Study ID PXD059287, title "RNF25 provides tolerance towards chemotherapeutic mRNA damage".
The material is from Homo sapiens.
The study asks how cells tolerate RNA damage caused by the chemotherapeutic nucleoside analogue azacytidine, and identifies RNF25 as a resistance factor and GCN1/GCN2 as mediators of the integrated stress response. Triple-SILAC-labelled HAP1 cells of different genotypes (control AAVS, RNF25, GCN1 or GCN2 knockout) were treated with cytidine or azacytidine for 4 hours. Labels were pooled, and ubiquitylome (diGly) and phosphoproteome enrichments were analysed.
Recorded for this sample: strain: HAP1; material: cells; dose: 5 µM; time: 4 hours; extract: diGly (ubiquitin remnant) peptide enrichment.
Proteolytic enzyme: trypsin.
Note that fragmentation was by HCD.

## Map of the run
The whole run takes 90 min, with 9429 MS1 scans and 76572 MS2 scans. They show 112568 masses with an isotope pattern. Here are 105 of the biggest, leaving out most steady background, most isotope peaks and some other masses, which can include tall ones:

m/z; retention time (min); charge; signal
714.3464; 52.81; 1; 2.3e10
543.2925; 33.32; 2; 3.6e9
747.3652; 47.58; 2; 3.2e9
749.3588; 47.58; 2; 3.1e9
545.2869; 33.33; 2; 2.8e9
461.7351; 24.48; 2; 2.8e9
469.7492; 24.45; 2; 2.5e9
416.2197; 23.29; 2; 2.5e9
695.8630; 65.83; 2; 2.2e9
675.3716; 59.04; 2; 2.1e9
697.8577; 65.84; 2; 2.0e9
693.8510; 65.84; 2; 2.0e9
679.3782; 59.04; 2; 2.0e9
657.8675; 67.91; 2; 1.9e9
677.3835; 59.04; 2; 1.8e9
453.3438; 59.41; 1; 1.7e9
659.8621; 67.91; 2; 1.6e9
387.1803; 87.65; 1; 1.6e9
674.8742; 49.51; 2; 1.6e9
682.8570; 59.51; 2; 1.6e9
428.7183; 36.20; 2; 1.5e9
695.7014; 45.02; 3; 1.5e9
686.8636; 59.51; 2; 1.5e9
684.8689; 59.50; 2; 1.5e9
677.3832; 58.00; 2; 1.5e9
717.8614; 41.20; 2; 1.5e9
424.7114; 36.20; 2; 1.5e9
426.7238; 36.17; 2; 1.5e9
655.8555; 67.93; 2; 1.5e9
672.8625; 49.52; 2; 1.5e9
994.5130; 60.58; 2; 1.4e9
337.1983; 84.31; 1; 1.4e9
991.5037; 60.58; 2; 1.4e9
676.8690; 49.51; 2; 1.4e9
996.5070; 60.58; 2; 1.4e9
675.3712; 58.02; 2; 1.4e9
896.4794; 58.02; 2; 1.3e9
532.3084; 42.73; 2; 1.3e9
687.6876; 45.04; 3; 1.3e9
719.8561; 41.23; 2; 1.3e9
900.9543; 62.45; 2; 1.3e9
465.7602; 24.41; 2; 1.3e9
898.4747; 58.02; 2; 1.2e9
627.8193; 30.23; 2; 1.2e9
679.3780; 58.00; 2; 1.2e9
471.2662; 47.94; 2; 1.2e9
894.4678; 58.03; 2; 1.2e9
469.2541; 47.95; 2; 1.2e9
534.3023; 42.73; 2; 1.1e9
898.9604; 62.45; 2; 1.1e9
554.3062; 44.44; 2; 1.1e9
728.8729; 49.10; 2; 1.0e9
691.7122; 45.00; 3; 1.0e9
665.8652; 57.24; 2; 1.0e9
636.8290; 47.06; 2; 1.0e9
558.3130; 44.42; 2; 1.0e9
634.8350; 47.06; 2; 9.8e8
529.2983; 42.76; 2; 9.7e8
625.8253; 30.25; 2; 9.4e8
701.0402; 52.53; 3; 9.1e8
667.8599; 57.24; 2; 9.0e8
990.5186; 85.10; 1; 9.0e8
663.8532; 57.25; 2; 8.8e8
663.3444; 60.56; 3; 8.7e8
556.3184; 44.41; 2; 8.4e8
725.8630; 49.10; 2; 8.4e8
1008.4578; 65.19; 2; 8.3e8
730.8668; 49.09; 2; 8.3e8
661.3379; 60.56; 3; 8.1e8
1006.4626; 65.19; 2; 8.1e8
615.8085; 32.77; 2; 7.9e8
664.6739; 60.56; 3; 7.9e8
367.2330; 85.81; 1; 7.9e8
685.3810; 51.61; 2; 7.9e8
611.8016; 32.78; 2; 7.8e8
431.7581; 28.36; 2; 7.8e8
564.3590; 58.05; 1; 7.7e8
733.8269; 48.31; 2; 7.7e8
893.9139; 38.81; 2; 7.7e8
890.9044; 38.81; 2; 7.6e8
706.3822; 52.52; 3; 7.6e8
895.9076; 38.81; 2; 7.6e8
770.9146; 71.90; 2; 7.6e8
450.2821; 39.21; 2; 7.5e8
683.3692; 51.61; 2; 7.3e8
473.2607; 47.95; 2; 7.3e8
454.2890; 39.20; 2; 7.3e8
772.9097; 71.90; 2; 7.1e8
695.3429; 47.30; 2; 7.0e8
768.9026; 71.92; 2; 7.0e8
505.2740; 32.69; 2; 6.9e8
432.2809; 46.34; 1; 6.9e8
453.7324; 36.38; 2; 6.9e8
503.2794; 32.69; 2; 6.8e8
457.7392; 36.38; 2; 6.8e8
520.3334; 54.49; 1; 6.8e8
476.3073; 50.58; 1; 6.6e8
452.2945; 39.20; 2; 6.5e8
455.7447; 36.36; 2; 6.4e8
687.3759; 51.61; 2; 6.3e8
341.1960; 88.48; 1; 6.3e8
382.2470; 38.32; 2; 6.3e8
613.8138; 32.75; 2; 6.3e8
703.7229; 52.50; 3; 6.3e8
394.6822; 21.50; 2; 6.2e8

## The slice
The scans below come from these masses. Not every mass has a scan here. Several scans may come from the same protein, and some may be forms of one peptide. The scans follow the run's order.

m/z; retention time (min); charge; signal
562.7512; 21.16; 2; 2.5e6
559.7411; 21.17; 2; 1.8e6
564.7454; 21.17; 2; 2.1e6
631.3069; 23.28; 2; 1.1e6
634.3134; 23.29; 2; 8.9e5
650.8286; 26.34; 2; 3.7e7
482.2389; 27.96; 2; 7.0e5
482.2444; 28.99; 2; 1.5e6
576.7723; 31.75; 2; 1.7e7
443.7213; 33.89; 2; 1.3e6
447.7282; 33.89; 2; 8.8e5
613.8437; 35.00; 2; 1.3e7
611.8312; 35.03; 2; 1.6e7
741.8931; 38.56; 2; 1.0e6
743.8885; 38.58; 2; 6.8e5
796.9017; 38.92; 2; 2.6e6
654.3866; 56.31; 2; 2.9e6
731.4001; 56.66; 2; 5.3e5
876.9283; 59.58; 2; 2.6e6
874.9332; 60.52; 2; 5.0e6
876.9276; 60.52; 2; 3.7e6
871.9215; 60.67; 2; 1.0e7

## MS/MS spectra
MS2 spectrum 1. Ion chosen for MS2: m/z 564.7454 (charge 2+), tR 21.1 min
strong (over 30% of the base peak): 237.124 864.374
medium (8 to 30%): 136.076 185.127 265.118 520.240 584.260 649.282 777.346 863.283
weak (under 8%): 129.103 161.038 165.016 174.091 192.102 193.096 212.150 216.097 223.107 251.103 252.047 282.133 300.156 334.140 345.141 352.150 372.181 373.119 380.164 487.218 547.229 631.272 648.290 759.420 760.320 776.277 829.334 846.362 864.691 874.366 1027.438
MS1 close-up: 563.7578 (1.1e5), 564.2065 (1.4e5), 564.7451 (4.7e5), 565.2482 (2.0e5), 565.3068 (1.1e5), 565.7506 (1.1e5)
Sequence: TYSQEGYDR(+10) (confidence 0.99)
Peak identities: 185.127 = y(1), 300.156 = y(2), 520.240 = y(4), 649.282 = y(5), 777.346 = y(6), 864.374 = y(7), 1027.438 = y(8), 265.118 = b(2), 352.150 = b(3), 829.334 = b(7), 631.272 = y(5)-H2O, 760.320 = y(6)-NH3, 846.362 = y(7)-H2O, 334.140 = b(3)-H2O, 237.124 = a(2), 216.097 = internal SQ, 223.107 = internal YS-CO, 251.103 = internal YS, 345.141 = internal SQE, 136.076 = imm(Y)

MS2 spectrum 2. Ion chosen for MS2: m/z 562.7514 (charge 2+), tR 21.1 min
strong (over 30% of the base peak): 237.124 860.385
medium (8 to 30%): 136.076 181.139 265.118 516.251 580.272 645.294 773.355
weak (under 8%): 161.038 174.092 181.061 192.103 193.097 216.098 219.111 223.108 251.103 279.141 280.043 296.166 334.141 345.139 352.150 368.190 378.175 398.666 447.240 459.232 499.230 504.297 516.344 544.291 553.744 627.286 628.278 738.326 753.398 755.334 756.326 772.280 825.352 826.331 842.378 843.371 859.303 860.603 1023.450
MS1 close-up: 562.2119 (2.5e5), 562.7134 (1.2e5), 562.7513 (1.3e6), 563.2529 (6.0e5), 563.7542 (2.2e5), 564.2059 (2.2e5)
Relative to scan 1, this peptide measures about 3.99 Da lighter. Recurring here: scan 1's b(2) and b(3). Shifted by that mass: scan 1's y(1) to 181.139, y(2) to 296.166, y(4) to 516.251, y(5) to 645.294, y(6) to 773.355.
Sequence: TYSQEGYDR(+6) (confidence 0.99)
Peak identities: 181.139 = y(1), 296.166 = y(2), 459.232 = y(3), 516.251 = y(4), 645.294 = y(5), 773.355 = y(6), 860.385 = y(7), 1023.450 = y(8), 265.118 = b(2), 352.150 = b(3), 279.141 = y(2)-NH3, 499.230 = y(4)-NH3, 627.286 = y(5)-H2O, 756.326 = y(6)-NH3, 378.175 = y(6)-H2O(2+), 842.378 = y(7)-H2O, 334.141 = b(3)-H2O, 237.124 = a(2), 553.744 = precursor-H2O(2+), 216.098 = internal SQ, 223.108 = internal YS-CO, 251.103 = internal YS, 345.139 = internal SQE, 136.076 = imm(Y)

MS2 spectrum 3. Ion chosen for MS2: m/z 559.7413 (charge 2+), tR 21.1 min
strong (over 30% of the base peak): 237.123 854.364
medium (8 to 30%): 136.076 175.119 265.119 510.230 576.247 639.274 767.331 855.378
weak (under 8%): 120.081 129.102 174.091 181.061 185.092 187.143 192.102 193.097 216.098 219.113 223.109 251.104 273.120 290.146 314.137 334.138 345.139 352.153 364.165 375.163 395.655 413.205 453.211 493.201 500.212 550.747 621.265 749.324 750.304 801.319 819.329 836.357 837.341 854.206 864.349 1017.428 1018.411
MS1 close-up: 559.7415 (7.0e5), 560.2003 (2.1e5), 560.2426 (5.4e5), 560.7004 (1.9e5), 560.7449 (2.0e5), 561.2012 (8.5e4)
Against scan 2, this peptide measures about 6.02 Da lighter. Shared peaks include scan 2's b(2) and b(3). Moved by the same mass: that scan's y(1) to 175.119, y(2) to 290.146, y(3) to 453.211, y(4) to 510.230, y(5) to 639.274.
Sequence: TYSQEGYDR (confidence 0.99)
Peak identities: 175.119 = y(1), 290.146 = y(2), 453.211 = y(3), 510.230 = y(4), 639.274 = y(5), 767.331 = y(6), 854.364 = y(7), 1017.428 = y(8), 265.119 = b(2), 352.153 = b(3), 273.120 = y(2)-NH3, 493.201 = y(4)-NH3, 621.265 = y(5)-H2O, 749.324 = y(6)-H2O, 750.304 = y(6)-NH3, 375.163 = y(6)-H2O(2+), 836.357 = y(7)-H2O, 837.341 = y(7)-NH3, 500.212 = y(8)-H2O(2+), 334.138 = b(3)-H2O, 237.123 = a(2), 216.098 = internal SQ, 223.109 = internal YS-CO, 251.104 = internal YS, 345.139 = internal SQE, 136.076 = imm(Y)

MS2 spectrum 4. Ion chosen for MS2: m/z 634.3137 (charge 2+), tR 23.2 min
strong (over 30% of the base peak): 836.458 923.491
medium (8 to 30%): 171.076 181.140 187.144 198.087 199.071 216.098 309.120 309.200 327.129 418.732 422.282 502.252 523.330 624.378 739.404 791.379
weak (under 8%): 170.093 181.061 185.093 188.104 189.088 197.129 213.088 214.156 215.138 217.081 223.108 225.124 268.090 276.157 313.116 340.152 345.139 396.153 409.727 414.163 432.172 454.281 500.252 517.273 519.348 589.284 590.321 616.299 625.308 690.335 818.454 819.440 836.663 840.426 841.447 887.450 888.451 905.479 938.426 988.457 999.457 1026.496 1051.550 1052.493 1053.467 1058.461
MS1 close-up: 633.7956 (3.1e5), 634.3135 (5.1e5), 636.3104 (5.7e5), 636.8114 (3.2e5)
Sequence: ESQSPDTTIQR(+6) (confidence 0.99)
Peak identities: 181.140 = y(1), 309.200 = y(2), 422.282 = y(3), 523.330 = y(4), 624.378 = y(5), 739.404 = y(6), 836.458 = y(7), 418.732 = y(7)(2+), 923.491 = y(8), 1051.550 = y(9), 217.081 = b(2), 345.139 = b(3), 432.172 = b(4), 818.454 = y(7)-H2O, 409.727 = y(7)-H2O(2+), 905.479 = y(8)-H2O, 517.273 = y(9)-H2O(2+), 199.071 = b(2)-H2O, 327.129 = b(3)-H2O, 414.163 = b(4)-H2O, 189.088 = a(2), 625.308 = precursor-H2O(2+), 185.093 = internal SP, 187.144 = internal TI-CO, 188.104 = internal SQ-CO, 197.129 = internal TI-H2O, 198.087 = internal SQ-H2O, 213.088 = internal PD, 215.138 = internal TI, 216.098 = internal SQ

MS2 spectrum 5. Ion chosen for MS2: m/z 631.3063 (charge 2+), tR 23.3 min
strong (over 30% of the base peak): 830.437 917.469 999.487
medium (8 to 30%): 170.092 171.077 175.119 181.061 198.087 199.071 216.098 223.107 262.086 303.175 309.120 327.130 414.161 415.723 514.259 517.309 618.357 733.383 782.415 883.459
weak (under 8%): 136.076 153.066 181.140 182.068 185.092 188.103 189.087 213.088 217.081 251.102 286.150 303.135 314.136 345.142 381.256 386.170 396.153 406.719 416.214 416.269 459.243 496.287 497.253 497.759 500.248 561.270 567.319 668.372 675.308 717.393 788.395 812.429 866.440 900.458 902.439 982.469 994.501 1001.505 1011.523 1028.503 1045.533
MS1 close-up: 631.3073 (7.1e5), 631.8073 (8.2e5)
Relative to scan 4, the neutral mass is about 6.01 Da lighter. Recurring here: scan 4's b(2) and b(3). Shifted by that mass: scan 4's y(1) to 175.119, y(4) to 517.309, y(5) to 618.357, y(6) to 733.383, y(7) to 830.437.
Sequence: ESQSPDTTIQR (confidence 0.99)
Peak identities: 175.119 = y(1), 303.175 = y(2), 517.309 = y(4), 618.357 = y(5), 733.383 = y(6), 830.437 = y(7), 415.723 = y(7)(2+), 917.469 = y(8), 459.243 = y(8)(2+), 1045.533 = y(9), 217.081 = b(2), 345.142 = b(3), 286.150 = y(2)-NH3, 812.429 = y(7)-H2O, 406.719 = y(7)-H2O(2+), 1028.503 = y(9)-NH3, 514.259 = y(9)-H2O(2+), 199.071 = b(2)-H2O, 327.130 = b(3)-H2O, 414.161 = b(4)-H2O, 189.087 = a(2), 185.092 = internal SP, 188.103 = internal SQ-CO, 198.087 = internal SQ-H2O, 213.088 = internal PD, 216.098 = internal SQ, 314.136 = internal PDT

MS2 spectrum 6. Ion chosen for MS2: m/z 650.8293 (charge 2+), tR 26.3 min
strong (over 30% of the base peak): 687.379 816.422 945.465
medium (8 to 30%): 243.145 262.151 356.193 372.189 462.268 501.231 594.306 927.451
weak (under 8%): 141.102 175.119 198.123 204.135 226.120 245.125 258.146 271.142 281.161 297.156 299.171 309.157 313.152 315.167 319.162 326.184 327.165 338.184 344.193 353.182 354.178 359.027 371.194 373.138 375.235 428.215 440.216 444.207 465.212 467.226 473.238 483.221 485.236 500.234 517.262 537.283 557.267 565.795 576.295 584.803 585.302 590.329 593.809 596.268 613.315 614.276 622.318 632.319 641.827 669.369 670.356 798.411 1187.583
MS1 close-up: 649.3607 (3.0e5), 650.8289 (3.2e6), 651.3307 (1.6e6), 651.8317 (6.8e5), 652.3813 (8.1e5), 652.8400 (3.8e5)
Sequence: (ac)-AK(gg)EEPQSISR (confidence 0.99)
Peak identities: 175.119 = y(1), 262.151 = y(2), 375.235 = y(3), 462.268 = y(4), 590.329 = y(5), 687.379 = y(6), 344.193 = y(6)(2+), 816.422 = y(7), 945.465 = y(8), 473.238 = y(8)(2+), 594.306 = y(9)(2+), 356.193 = b(2), 485.236 = b(3), 614.276 = b(4), 245.125 = y(2)-NH3, 669.369 = y(6)-H2O, 670.356 = y(6)-NH3, 798.411 = y(7)-H2O, 927.451 = y(8)-H2O, 585.302 = y(9)-H2O(2+), 338.184 = b(2)-H2O, 467.226 = b(3)-H2O, 596.268 = b(4)-H2O, 641.827 = precursor-H2O(2+), 198.123 = internal PQ-CO, 226.120 = internal PQ, 313.152 = internal PQS, 354.178 = internal K(gg)E-H2O, 372.189 = internal K(gg)E, 483.221 = internal K(gg)EE-H2O, 501.231 = internal K(gg)EE

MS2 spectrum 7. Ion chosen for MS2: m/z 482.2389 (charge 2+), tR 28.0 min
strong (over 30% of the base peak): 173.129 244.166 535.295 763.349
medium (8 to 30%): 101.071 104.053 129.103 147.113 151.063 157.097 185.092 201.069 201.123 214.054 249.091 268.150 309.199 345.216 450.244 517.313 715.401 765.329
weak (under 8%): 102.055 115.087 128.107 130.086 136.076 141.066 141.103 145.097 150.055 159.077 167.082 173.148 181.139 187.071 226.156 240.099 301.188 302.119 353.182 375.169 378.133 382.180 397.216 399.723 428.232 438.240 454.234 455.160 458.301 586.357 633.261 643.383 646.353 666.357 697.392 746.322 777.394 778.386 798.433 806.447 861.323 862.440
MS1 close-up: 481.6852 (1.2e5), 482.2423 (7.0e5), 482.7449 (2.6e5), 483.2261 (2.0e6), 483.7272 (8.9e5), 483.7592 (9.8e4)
Sequence: TVC[+125.0477]PEGAR[+6.0201] (confidence 0.70)
Peak identities: 181.139 = y(1), 309.199 = y(3), 438.240 = y(4), 535.295 = y(5), 268.150 = y(5)(2+), 763.349 = y(6), 382.180 = y(6)(2+), 201.123 = b(2), 746.322 = y(6)-NH3, 765.329 = b(7)-H2O, 173.129 = a(2), 159.077 = internal EG-CO, 187.071 = internal EG, 455.160 = internal C[+125.0477]PE, 102.055 = imm(E)

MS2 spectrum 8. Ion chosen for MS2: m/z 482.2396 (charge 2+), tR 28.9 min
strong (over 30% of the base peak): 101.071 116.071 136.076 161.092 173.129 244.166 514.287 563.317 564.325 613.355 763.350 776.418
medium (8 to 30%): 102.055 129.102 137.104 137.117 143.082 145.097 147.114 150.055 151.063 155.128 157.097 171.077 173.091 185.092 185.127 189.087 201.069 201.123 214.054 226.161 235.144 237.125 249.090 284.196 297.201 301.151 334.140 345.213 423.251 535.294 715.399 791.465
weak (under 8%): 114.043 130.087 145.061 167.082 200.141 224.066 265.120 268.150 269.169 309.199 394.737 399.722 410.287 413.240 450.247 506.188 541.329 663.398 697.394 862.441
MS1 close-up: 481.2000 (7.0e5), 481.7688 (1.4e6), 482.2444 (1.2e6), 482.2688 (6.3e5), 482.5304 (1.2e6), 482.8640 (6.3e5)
Sequence: no confident match

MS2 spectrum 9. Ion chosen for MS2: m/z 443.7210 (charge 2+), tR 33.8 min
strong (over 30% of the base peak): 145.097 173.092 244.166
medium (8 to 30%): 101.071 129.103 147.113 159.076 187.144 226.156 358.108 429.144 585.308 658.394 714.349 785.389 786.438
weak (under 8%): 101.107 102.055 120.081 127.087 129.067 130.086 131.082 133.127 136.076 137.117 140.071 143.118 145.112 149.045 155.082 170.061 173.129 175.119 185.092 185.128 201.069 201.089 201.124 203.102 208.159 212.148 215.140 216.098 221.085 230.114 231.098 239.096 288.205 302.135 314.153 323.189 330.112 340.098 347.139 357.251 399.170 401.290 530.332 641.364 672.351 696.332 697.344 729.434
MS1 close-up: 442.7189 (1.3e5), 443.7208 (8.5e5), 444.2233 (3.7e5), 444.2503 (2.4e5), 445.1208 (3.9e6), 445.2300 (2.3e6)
Sequence: TAEC[+125.0477]IPK (confidence 0.90)
Peak identities: 147.113 = y(1), 244.166 = y(2), 357.251 = y(3), 585.308 = y(4), 714.349 = y(5), 785.389 = y(6), 173.092 = b(2), 302.135 = b(3), 129.103 = y(1)-H2O, 130.086 = y(1)-NH3, 226.156 = y(2)-H2O, 696.332 = y(5)-H2O, 155.082 = b(2)-H2O, 145.097 = a(2), 201.089 = internal AE, 330.112 = internal EC[+125.0477]-CO, 340.098 = internal EC[+125.0477]-H2O, 358.108 = internal EC[+125.0477], 429.144 = internal AEC[+125.0477], 101.107 = imm(K), 102.055 = imm(E)

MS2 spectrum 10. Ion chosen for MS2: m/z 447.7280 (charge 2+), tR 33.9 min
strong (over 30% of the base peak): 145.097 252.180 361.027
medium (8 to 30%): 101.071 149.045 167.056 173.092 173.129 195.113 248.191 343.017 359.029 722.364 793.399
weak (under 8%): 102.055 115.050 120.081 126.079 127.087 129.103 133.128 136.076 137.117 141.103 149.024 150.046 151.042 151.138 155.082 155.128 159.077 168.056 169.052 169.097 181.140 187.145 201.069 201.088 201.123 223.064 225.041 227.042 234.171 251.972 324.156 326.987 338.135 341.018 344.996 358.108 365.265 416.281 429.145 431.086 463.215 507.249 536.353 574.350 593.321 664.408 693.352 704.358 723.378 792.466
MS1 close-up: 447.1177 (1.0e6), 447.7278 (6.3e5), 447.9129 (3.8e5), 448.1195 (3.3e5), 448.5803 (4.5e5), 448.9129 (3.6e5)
Against scan 9, this peptide measures about 8.01 Da heavier. Recurring here: scan 9's b(2). Moved by the same mass: that scan's y(1) to 155.128, y(2) to 252.180, y(3) to 365.265, y(4) to 593.321, y(5) to 722.364.
Sequence: TAEC[+125.0477]IPK[+8.0142] (confidence 0.90)
Peak identities: 155.128 = y(1), 252.180 = y(2), 365.265 = y(3), 593.321 = y(4), 722.364 = y(5), 793.399 = y(6), 173.092 = b(2), 137.117 = y(1)-H2O, 234.171 = y(2)-H2O, 704.358 = y(5)-H2O, 155.082 = b(2)-H2O, 145.097 = a(2), 429.145 = internal AEC[+125.0477], 102.055 = imm(E)

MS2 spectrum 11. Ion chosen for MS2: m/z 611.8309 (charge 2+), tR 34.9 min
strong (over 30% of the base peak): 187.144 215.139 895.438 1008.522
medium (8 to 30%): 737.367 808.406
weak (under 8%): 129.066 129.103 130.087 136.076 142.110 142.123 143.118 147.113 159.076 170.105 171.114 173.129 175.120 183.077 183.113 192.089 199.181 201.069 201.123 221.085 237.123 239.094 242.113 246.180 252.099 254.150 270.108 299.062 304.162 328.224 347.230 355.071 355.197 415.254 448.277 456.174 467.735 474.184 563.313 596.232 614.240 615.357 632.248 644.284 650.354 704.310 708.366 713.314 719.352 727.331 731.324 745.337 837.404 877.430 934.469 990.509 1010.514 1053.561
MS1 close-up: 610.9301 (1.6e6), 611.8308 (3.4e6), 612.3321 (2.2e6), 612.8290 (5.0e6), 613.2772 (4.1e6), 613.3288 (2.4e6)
Sequence: TLISASSDTTVK (confidence 0.99)
Peak identities: 147.113 = y(1), 246.180 = y(2), 347.230 = y(3), 448.277 = y(4), 737.367 = y(7), 808.406 = y(8), 895.438 = y(9), 1008.522 = y(10), 215.139 = b(2), 328.224 = b(3), 415.254 = b(4), 129.103 = y(1)-H2O, 130.087 = y(1)-NH3, 719.352 = y(7)-H2O, 877.430 = y(9)-H2O, 990.509 = y(10)-H2O, 187.144 = a(2), 159.076 = internal SA, 173.129 = internal IS-CO, 183.113 = internal IS-H2O, 201.123 = internal IS

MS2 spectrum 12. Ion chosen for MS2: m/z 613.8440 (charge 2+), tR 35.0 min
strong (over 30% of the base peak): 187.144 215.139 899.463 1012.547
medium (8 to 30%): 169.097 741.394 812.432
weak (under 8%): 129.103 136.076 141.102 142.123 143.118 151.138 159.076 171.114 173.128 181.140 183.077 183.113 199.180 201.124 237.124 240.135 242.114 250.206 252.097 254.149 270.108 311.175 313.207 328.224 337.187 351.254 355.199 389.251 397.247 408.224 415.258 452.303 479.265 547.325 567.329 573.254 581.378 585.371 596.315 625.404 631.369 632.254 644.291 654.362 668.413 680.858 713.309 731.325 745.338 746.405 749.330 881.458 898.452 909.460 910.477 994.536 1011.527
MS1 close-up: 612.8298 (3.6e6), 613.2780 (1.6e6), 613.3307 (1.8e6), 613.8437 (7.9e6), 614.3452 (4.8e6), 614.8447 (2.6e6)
Against scan 11, the neutral mass is about 4.03 Da heavier. The peaks in common include scan 11's b(2), b(3) and b(4). Shifted by that mass: scan 11's y(1) to 151.138, y(2) to 250.206, y(3) to 351.254, y(4) to 452.303, y(7) to 741.394.
Sequence: TLISASSDTTVK(+4) (confidence 0.99)
Peak identities: 151.138 = y(1), 250.206 = y(2), 351.254 = y(3), 452.303 = y(4), 567.329 = y(5), 654.362 = y(6), 741.394 = y(7), 812.432 = y(8), 899.463 = y(9), 1012.547 = y(10), 215.139 = b(2), 328.224 = b(3), 415.258 = b(4), 881.458 = y(9)-H2O, 994.536 = y(10)-H2O, 397.247 = b(4)-H2O, 187.144 = a(2), 159.076 = internal SA, 173.128 = internal IS-CO, 183.113 = internal IS-H2O, 201.124 = internal IS

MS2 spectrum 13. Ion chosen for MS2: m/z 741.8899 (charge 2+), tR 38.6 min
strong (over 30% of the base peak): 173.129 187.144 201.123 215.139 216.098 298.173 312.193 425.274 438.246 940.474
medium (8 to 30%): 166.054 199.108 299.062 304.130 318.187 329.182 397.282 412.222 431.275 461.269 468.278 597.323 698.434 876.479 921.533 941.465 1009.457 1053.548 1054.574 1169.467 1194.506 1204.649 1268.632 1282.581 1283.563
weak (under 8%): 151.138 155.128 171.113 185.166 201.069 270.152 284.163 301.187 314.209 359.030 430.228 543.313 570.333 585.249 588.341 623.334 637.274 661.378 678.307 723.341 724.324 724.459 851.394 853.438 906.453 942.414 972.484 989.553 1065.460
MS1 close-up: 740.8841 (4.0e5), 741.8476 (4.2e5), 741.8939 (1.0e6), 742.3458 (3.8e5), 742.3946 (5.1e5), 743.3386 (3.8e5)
Sequence: TLSQLSQQEGIK(+4)M(ox) (confidence 0.99)
Peak identities: 166.054 = y(1), 298.173 = y(2), 468.278 = y(4), 597.323 = y(5), 853.438 = y(7), 940.474 = y(8), 1053.548 = y(9), 1268.632 = y(11), 215.139 = b(2), 430.228 = b(4), 543.313 = b(5), 661.378 = y(6)-CH4SO, 989.553 = y(9)-CH4SO, 1204.649 = y(11)-CH4SO, 284.163 = b(3)-H2O, 412.222 = b(4)-H2O, 187.144 = a(2), 329.182 = internal LSQ

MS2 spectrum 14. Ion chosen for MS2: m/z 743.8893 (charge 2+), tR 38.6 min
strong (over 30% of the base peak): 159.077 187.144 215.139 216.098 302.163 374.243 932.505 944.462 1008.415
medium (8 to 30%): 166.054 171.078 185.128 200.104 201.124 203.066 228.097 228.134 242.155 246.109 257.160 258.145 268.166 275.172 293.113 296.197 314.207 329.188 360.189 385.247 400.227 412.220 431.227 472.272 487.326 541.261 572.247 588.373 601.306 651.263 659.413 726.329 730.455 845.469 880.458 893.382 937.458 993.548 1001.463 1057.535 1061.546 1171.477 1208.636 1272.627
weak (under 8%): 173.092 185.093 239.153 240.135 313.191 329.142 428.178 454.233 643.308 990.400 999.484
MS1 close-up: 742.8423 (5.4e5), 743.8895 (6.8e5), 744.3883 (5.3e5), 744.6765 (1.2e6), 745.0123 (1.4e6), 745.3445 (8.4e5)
Compared with scan 13, this peptide measures about 4.00 Da heavier. The peaks in common include scan 13's b(2) and y(1). Shifted by that mass: scan 13's y(4) to 472.272, y(8) to 944.462, y(9) to 1057.535, y(11) to 1272.627.
Sequence: TLSQLSQQEGIK(+8)M(ox) (confidence 0.99)
Peak identities: 166.054 = y(1), 302.163 = y(2), 472.272 = y(4), 601.306 = y(5), 944.462 = y(8), 1057.535 = y(9), 1272.627 = y(11), 215.139 = b(2), 880.458 = y(8)-CH4SO, 993.548 = y(9)-CH4SO, 1208.636 = y(11)-CH4SO, 412.220 = b(4)-H2O, 187.144 = a(2)

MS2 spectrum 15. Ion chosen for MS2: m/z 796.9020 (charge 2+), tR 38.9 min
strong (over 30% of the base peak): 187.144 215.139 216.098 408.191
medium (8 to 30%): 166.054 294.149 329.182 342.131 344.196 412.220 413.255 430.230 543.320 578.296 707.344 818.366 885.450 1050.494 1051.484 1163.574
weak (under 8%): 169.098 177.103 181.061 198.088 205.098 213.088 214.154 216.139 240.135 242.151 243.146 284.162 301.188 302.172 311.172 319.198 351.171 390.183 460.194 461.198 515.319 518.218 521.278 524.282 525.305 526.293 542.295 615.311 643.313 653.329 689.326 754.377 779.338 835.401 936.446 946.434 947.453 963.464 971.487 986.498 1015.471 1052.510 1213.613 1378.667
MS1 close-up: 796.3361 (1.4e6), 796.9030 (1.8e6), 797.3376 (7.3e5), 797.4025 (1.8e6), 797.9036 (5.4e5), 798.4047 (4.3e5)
Compared with scan 14, this peptide measures about 106.03 Da heavier. Recurring here: that scan's b(2) and y(1). Moved by the same mass: scan 14's y(2) to 408.191, y(4) to 578.296, y(5) to 707.344, y(8) to 1050.494, y(9) to 1163.574.
Sequence: TLSQLSQQEGIK(gg)M(ox) (confidence 0.99)
Peak identities: 166.054 = y(1), 408.191 = y(2), 521.278 = y(3), 578.296 = y(4), 707.344 = y(5), 835.401 = y(6), 963.464 = y(7), 1050.494 = y(8), 1163.574 = y(9), 1378.667 = y(11), 215.139 = b(2), 302.172 = b(3), 430.230 = b(4), 543.320 = b(5), 344.196 = y(2)-CH4SO, 390.183 = y(2)-H2O, 689.326 = y(5)-H2O, 818.366 = y(6)-NH3, 946.434 = y(7)-NH3, 986.498 = y(8)-CH4SO, 284.162 = b(3)-H2O, 412.220 = b(4)-H2O, 525.305 = b(5)-H2O, 526.293 = b(5)-NH3, 187.144 = a(2), 515.319 = a(5), 198.088 = internal SQ-H2O, 214.154 = internal QL-CO, 216.098 = internal SQ, 242.151 = internal QL, 311.172 = internal LSQ-H2O, 329.182 = internal LSQ, 413.255 = internal GIK(gg), 542.295 = internal EGIK(gg)

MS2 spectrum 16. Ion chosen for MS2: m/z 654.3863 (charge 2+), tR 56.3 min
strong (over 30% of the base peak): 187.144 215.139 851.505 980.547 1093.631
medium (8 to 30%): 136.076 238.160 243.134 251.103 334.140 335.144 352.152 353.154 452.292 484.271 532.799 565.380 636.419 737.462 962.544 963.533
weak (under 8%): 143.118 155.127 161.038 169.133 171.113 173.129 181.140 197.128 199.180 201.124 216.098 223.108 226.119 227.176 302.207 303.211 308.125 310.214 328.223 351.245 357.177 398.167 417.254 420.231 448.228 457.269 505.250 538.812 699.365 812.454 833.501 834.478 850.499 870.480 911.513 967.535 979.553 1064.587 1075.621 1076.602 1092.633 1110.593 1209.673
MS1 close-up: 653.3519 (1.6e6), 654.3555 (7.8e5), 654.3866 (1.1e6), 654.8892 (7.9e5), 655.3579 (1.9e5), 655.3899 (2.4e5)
Sequence: TLLENTAITIGR(+6) (confidence 0.99)
Peak identities: 181.140 = y(1), 238.160 = y(2), 351.245 = y(3), 452.292 = y(4), 565.380 = y(5), 636.419 = y(6), 737.462 = y(7), 851.505 = y(8), 980.547 = y(9), 1093.631 = y(10), 215.139 = b(2), 328.223 = b(3), 457.269 = b(4), 833.501 = y(8)-H2O, 834.478 = y(8)-NH3, 417.254 = y(8)-H2O(2+), 962.544 = y(9)-H2O, 1075.621 = y(10)-H2O, 1076.602 = y(10)-NH3, 538.812 = y(10)-NH3(2+), 197.128 = b(2)-H2O, 310.214 = b(3)-H2O, 187.144 = a(2), 143.118 = internal IG-CO, 171.113 = internal IG, 199.180 = internal LL-CO, 216.098 = internal NT, 227.176 = internal LL, 243.134 = internal LE, 357.177 = internal LEN

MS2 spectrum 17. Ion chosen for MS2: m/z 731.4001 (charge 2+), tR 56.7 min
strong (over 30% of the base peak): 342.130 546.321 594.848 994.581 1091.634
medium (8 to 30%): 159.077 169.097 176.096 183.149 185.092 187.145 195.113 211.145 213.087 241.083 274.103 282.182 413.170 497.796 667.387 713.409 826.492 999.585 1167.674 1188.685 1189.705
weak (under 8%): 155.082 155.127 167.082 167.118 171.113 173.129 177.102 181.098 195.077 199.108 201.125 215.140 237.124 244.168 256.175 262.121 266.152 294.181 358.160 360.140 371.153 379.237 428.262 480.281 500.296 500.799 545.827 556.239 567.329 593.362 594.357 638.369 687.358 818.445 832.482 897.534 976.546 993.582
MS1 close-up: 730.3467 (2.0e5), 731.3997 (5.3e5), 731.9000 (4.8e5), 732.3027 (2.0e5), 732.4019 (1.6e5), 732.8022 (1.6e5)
Sequence: SADPPPAIWVATTK(+8) (confidence 0.99)
Peak identities: 155.127 = y(1), 256.175 = y(2), 428.262 = y(4), 713.409 = y(6), 826.492 = y(7), 897.534 = y(8), 994.581 = y(9), 497.796 = y(9)(2+), 1091.634 = y(10), 546.321 = y(10)(2+), 1188.685 = y(11), 594.848 = y(11)(2+), 159.077 = b(2), 274.103 = b(3), 371.153 = b(4), 167.118 = internal PP-CO, 169.097 = internal PA, 171.113 = internal VA, 185.092 = internal DP-CO, 195.113 = internal PP, 213.087 = internal DP, 266.152 = internal PPA, 282.182 = internal PAI, 379.237 = internal PPAI, 567.329 = internal PAIWV, 638.369 = internal PAIWVA

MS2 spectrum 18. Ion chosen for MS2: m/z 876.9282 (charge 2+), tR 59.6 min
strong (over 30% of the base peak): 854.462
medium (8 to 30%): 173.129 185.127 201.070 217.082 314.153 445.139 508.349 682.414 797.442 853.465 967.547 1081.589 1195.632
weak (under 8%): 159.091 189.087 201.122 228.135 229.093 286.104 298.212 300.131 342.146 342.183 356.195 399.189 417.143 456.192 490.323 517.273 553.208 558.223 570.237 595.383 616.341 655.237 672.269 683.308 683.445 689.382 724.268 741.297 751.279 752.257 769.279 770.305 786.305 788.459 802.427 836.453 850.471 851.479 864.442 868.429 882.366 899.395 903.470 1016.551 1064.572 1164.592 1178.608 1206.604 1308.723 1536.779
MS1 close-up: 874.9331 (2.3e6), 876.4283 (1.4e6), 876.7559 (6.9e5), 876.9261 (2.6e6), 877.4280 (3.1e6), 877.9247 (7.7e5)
Sequence: SEC[+125.0477]LNNIGDSSPLIR[+10.0083] (confidence 0.90)
Peak identities: 185.127 = y(1), 298.212 = y(2), 508.349 = y(4), 595.383 = y(5), 682.414 = y(6), 797.442 = y(7), 854.462 = y(8), 967.547 = y(9), 1081.589 = y(10), 1195.632 = y(11), 1308.723 = y(12), 1536.779 = y(13), 217.082 = b(2), 445.139 = b(3), 558.223 = b(4), 672.269 = b(5), 786.305 = b(6), 899.395 = b(7), 836.453 = y(8)-H2O, 1064.572 = y(10)-NH3, 1178.608 = y(11)-NH3, 655.237 = b(5)-NH3, 769.279 = b(6)-NH3, 882.366 = b(7)-NH3, 189.087 = a(2), 417.143 = a(3), 228.135 = internal LN, 229.093 = internal NN, 456.192 = internal C[+125.0477]LN, 570.237 = internal C[+125.0477]LNN

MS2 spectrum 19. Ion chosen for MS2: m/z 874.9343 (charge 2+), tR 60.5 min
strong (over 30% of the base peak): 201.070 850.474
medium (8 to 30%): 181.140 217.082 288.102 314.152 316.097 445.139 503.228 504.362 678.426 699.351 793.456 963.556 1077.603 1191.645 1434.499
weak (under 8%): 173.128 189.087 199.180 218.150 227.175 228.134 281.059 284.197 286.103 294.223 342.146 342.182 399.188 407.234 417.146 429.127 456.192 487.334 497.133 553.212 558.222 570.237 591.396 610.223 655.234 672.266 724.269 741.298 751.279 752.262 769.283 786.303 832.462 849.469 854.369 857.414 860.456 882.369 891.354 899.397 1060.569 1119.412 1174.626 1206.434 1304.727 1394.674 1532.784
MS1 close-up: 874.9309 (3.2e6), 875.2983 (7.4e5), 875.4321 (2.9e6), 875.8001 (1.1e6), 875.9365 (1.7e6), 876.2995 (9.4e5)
Compared with scan 18, this peptide measures about 3.99 Da lighter. Recurring here: that scan's b(2), b(3), b(4), b(5), b(6) and b(7). Moved by the same mass: scan 18's y(1) to 181.140, y(2) to 294.223, y(4) to 504.362, y(5) to 591.396, y(6) to 678.426.
Sequence: SEC[+125.0477]LNNIGDSSPLIR[+6.0201] (confidence 0.90)
Peak identities: 181.140 = y(1), 294.223 = y(2), 504.362 = y(4), 591.396 = y(5), 678.426 = y(6), 793.456 = y(7), 850.474 = y(8), 963.556 = y(9), 1077.603 = y(10), 1191.645 = y(11), 1304.727 = y(12), 1532.784 = y(13), 217.082 = b(2), 445.139 = b(3), 558.222 = b(4), 672.266 = b(5), 786.303 = b(6), 899.397 = b(7), 487.334 = y(4)-NH3, 832.462 = y(8)-H2O, 1060.569 = y(10)-NH3, 1174.626 = y(11)-NH3, 655.234 = b(5)-NH3, 769.283 = b(6)-NH3, 882.369 = b(7)-NH3, 189.087 = a(2), 417.146 = a(3), 199.180 = internal LI-CO, 227.175 = internal LI, 228.134 = internal LN, 314.152 = internal C[+125.0477]L-CO, 342.146 = internal C[+125.0477]L, 456.192 = internal C[+125.0477]LN, 570.237 = internal C[+125.0477]LNN

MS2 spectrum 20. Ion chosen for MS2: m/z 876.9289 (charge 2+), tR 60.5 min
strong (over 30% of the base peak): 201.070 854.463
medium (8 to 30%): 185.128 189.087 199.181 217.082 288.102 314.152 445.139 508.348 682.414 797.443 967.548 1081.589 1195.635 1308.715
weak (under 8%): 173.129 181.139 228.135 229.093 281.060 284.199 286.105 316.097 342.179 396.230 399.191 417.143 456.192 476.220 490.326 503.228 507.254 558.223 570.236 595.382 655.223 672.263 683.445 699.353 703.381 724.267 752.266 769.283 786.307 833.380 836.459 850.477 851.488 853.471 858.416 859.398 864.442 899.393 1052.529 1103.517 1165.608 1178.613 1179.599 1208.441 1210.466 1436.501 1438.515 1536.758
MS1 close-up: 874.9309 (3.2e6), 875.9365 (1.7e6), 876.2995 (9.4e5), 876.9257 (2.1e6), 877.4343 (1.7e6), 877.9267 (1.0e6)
The same precursor as scan 18. Shared peaks include that scan's y(6), y(7), y(8), y(9), y(10), y(11), y(12) and y(13).
Sequence: SEC[+125.0477]LNNIGDSSPLIR[+10.0083] (confidence 0.90)
Peak identities: 185.128 = y(1), 508.348 = y(4), 595.382 = y(5), 682.414 = y(6), 797.443 = y(7), 854.463 = y(8), 967.548 = y(9), 1081.589 = y(10), 1195.635 = y(11), 1308.715 = y(12), 1536.758 = y(13), 217.082 = b(2), 445.139 = b(3), 558.223 = b(4), 672.263 = b(5), 786.307 = b(6), 899.393 = b(7), 836.459 = y(8)-H2O, 1178.613 = y(11)-NH3, 769.283 = b(6)-NH3, 189.087 = a(2), 417.143 = a(3), 228.135 = internal LN, 229.093 = internal NN, 342.179 = internal LNN, 456.192 = internal C[+125.0477]LN, 570.236 = internal C[+125.0477]LNN

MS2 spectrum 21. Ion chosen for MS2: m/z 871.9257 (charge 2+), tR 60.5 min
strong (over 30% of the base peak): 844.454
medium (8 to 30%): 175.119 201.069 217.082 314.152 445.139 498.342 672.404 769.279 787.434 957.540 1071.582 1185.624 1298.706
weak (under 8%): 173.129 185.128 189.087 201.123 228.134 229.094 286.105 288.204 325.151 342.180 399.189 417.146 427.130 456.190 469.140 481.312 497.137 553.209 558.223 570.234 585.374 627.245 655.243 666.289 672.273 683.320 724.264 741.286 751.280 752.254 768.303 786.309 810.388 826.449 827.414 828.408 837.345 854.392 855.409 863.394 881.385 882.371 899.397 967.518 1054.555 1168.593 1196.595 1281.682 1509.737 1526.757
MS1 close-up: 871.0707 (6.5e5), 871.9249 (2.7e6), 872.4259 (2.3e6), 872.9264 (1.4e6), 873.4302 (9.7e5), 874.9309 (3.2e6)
Compared with scan 19, this peptide measures about 6.02 Da lighter. Shared peaks include that scan's b(2), b(3), b(4), b(5), b(6) and b(7). Moved by the same mass: that scan's y(1) to 175.119, y(2) to 288.204, y(4) to 498.342, y(5) to 585.374, y(6) to 672.404.
Sequence: SEC[+125.0477]LNNIGDSSPLIR (confidence 0.90)
Peak identities: 175.119 = y(1), 288.204 = y(2), 498.342 = y(4), 585.374 = y(5), 672.404 = y(6), 787.434 = y(7), 844.454 = y(8), 957.540 = y(9), 1071.582 = y(10), 1185.624 = y(11), 1298.706 = y(12), 1526.757 = y(13), 828.408 = y(14)(2+), 217.082 = b(2), 445.139 = b(3), 558.223 = b(4), 672.273 = b(5), 786.309 = b(6), 899.397 = b(7), 481.312 = y(4)-NH3, 826.449 = y(8)-H2O, 1054.555 = y(10)-NH3, 1168.593 = y(11)-NH3, 1281.682 = y(12)-NH3, 1509.737 = y(13)-NH3, 427.130 = b(3)-H2O, 655.243 = b(5)-NH3, 768.303 = b(6)-H2O, 769.279 = b(6)-NH3, 881.385 = b(7)-H2O, 882.371 = b(7)-NH3, 189.087 = a(2), 417.146 = a(3), 228.134 = internal LN, 229.094 = internal NN, 342.180 = internal LNN, 456.190 = internal C[+125.0477]LN, 570.234 = internal C[+125.0477]LNN

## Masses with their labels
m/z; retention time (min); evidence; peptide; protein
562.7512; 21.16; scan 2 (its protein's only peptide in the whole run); TYSQEGYDR(+6); KMT2E (rests on one peptide)
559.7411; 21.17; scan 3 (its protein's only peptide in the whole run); TYSQEGYDR; KMT2E (rests on one peptide)
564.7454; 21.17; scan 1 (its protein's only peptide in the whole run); TYSQEGYDR(+10); KMT2E (rests on one peptide)
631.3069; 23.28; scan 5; ESQSPDTTIQR; TNPO1
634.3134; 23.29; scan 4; ESQSPDTTIQR(+6); TNPO1
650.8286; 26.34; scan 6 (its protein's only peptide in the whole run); (ac)-AK(gg)EEPQSISR; LDAF1 (rests on one peptide)
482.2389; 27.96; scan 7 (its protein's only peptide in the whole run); TVC[+125.0477]PEGAR[+6.0201] (uncertain); EPS8, if the peptide is right (rests on one peptide)
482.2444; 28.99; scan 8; unknown; -
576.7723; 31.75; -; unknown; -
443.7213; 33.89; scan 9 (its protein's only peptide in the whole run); TAEC[+125.0477]IPK; PPP1R1A (rests on one peptide)
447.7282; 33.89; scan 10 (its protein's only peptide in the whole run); TAEC[+125.0477]IPK[+8.0142]; PPP1R1A (rests on one peptide)
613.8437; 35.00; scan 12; TLISASSDTTVK(+4); WDR48
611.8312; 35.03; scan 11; TLISASSDTTVK; WDR48
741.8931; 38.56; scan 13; TLSQLSQQEGIK(+4)M(ox); TGFBR1
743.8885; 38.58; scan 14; TLSQLSQQEGIK(+8)M(ox); TGFBR1
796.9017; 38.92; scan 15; TLSQLSQQEGIK(gg)M(ox); TGFBR1
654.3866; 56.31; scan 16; TLLENTAITIGR(+6); TNPO1
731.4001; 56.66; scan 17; SADPPPAIWVATTK(+8); WDR48
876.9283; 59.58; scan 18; SEC[+125.0477]LNNIGDSSPLIR[+10.0083]; TNPO1
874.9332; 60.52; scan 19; SEC[+125.0477]LNNIGDSSPLIR[+6.0201]; TNPO1
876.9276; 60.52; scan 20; SEC[+125.0477]LNNIGDSSPLIR[+10.0083]; TNPO1
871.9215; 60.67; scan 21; SEC[+125.0477]LNNIGDSSPLIR; TNPO1

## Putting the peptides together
- Scans 4, 5, 16, 18, 19, 20 and 21: 3 peptides of Transportin-1 (TNPO1, Q92973). These scans cover residues 29-39, 101-115 and 774-785 of its 898 residues.
- Scans 11, 12 and 17: 2 peptides of WD repeat-containing protein 48 (WDR48, Q8TAF3). These scans cover residues 89-100 and 305-318 of its 677 residues.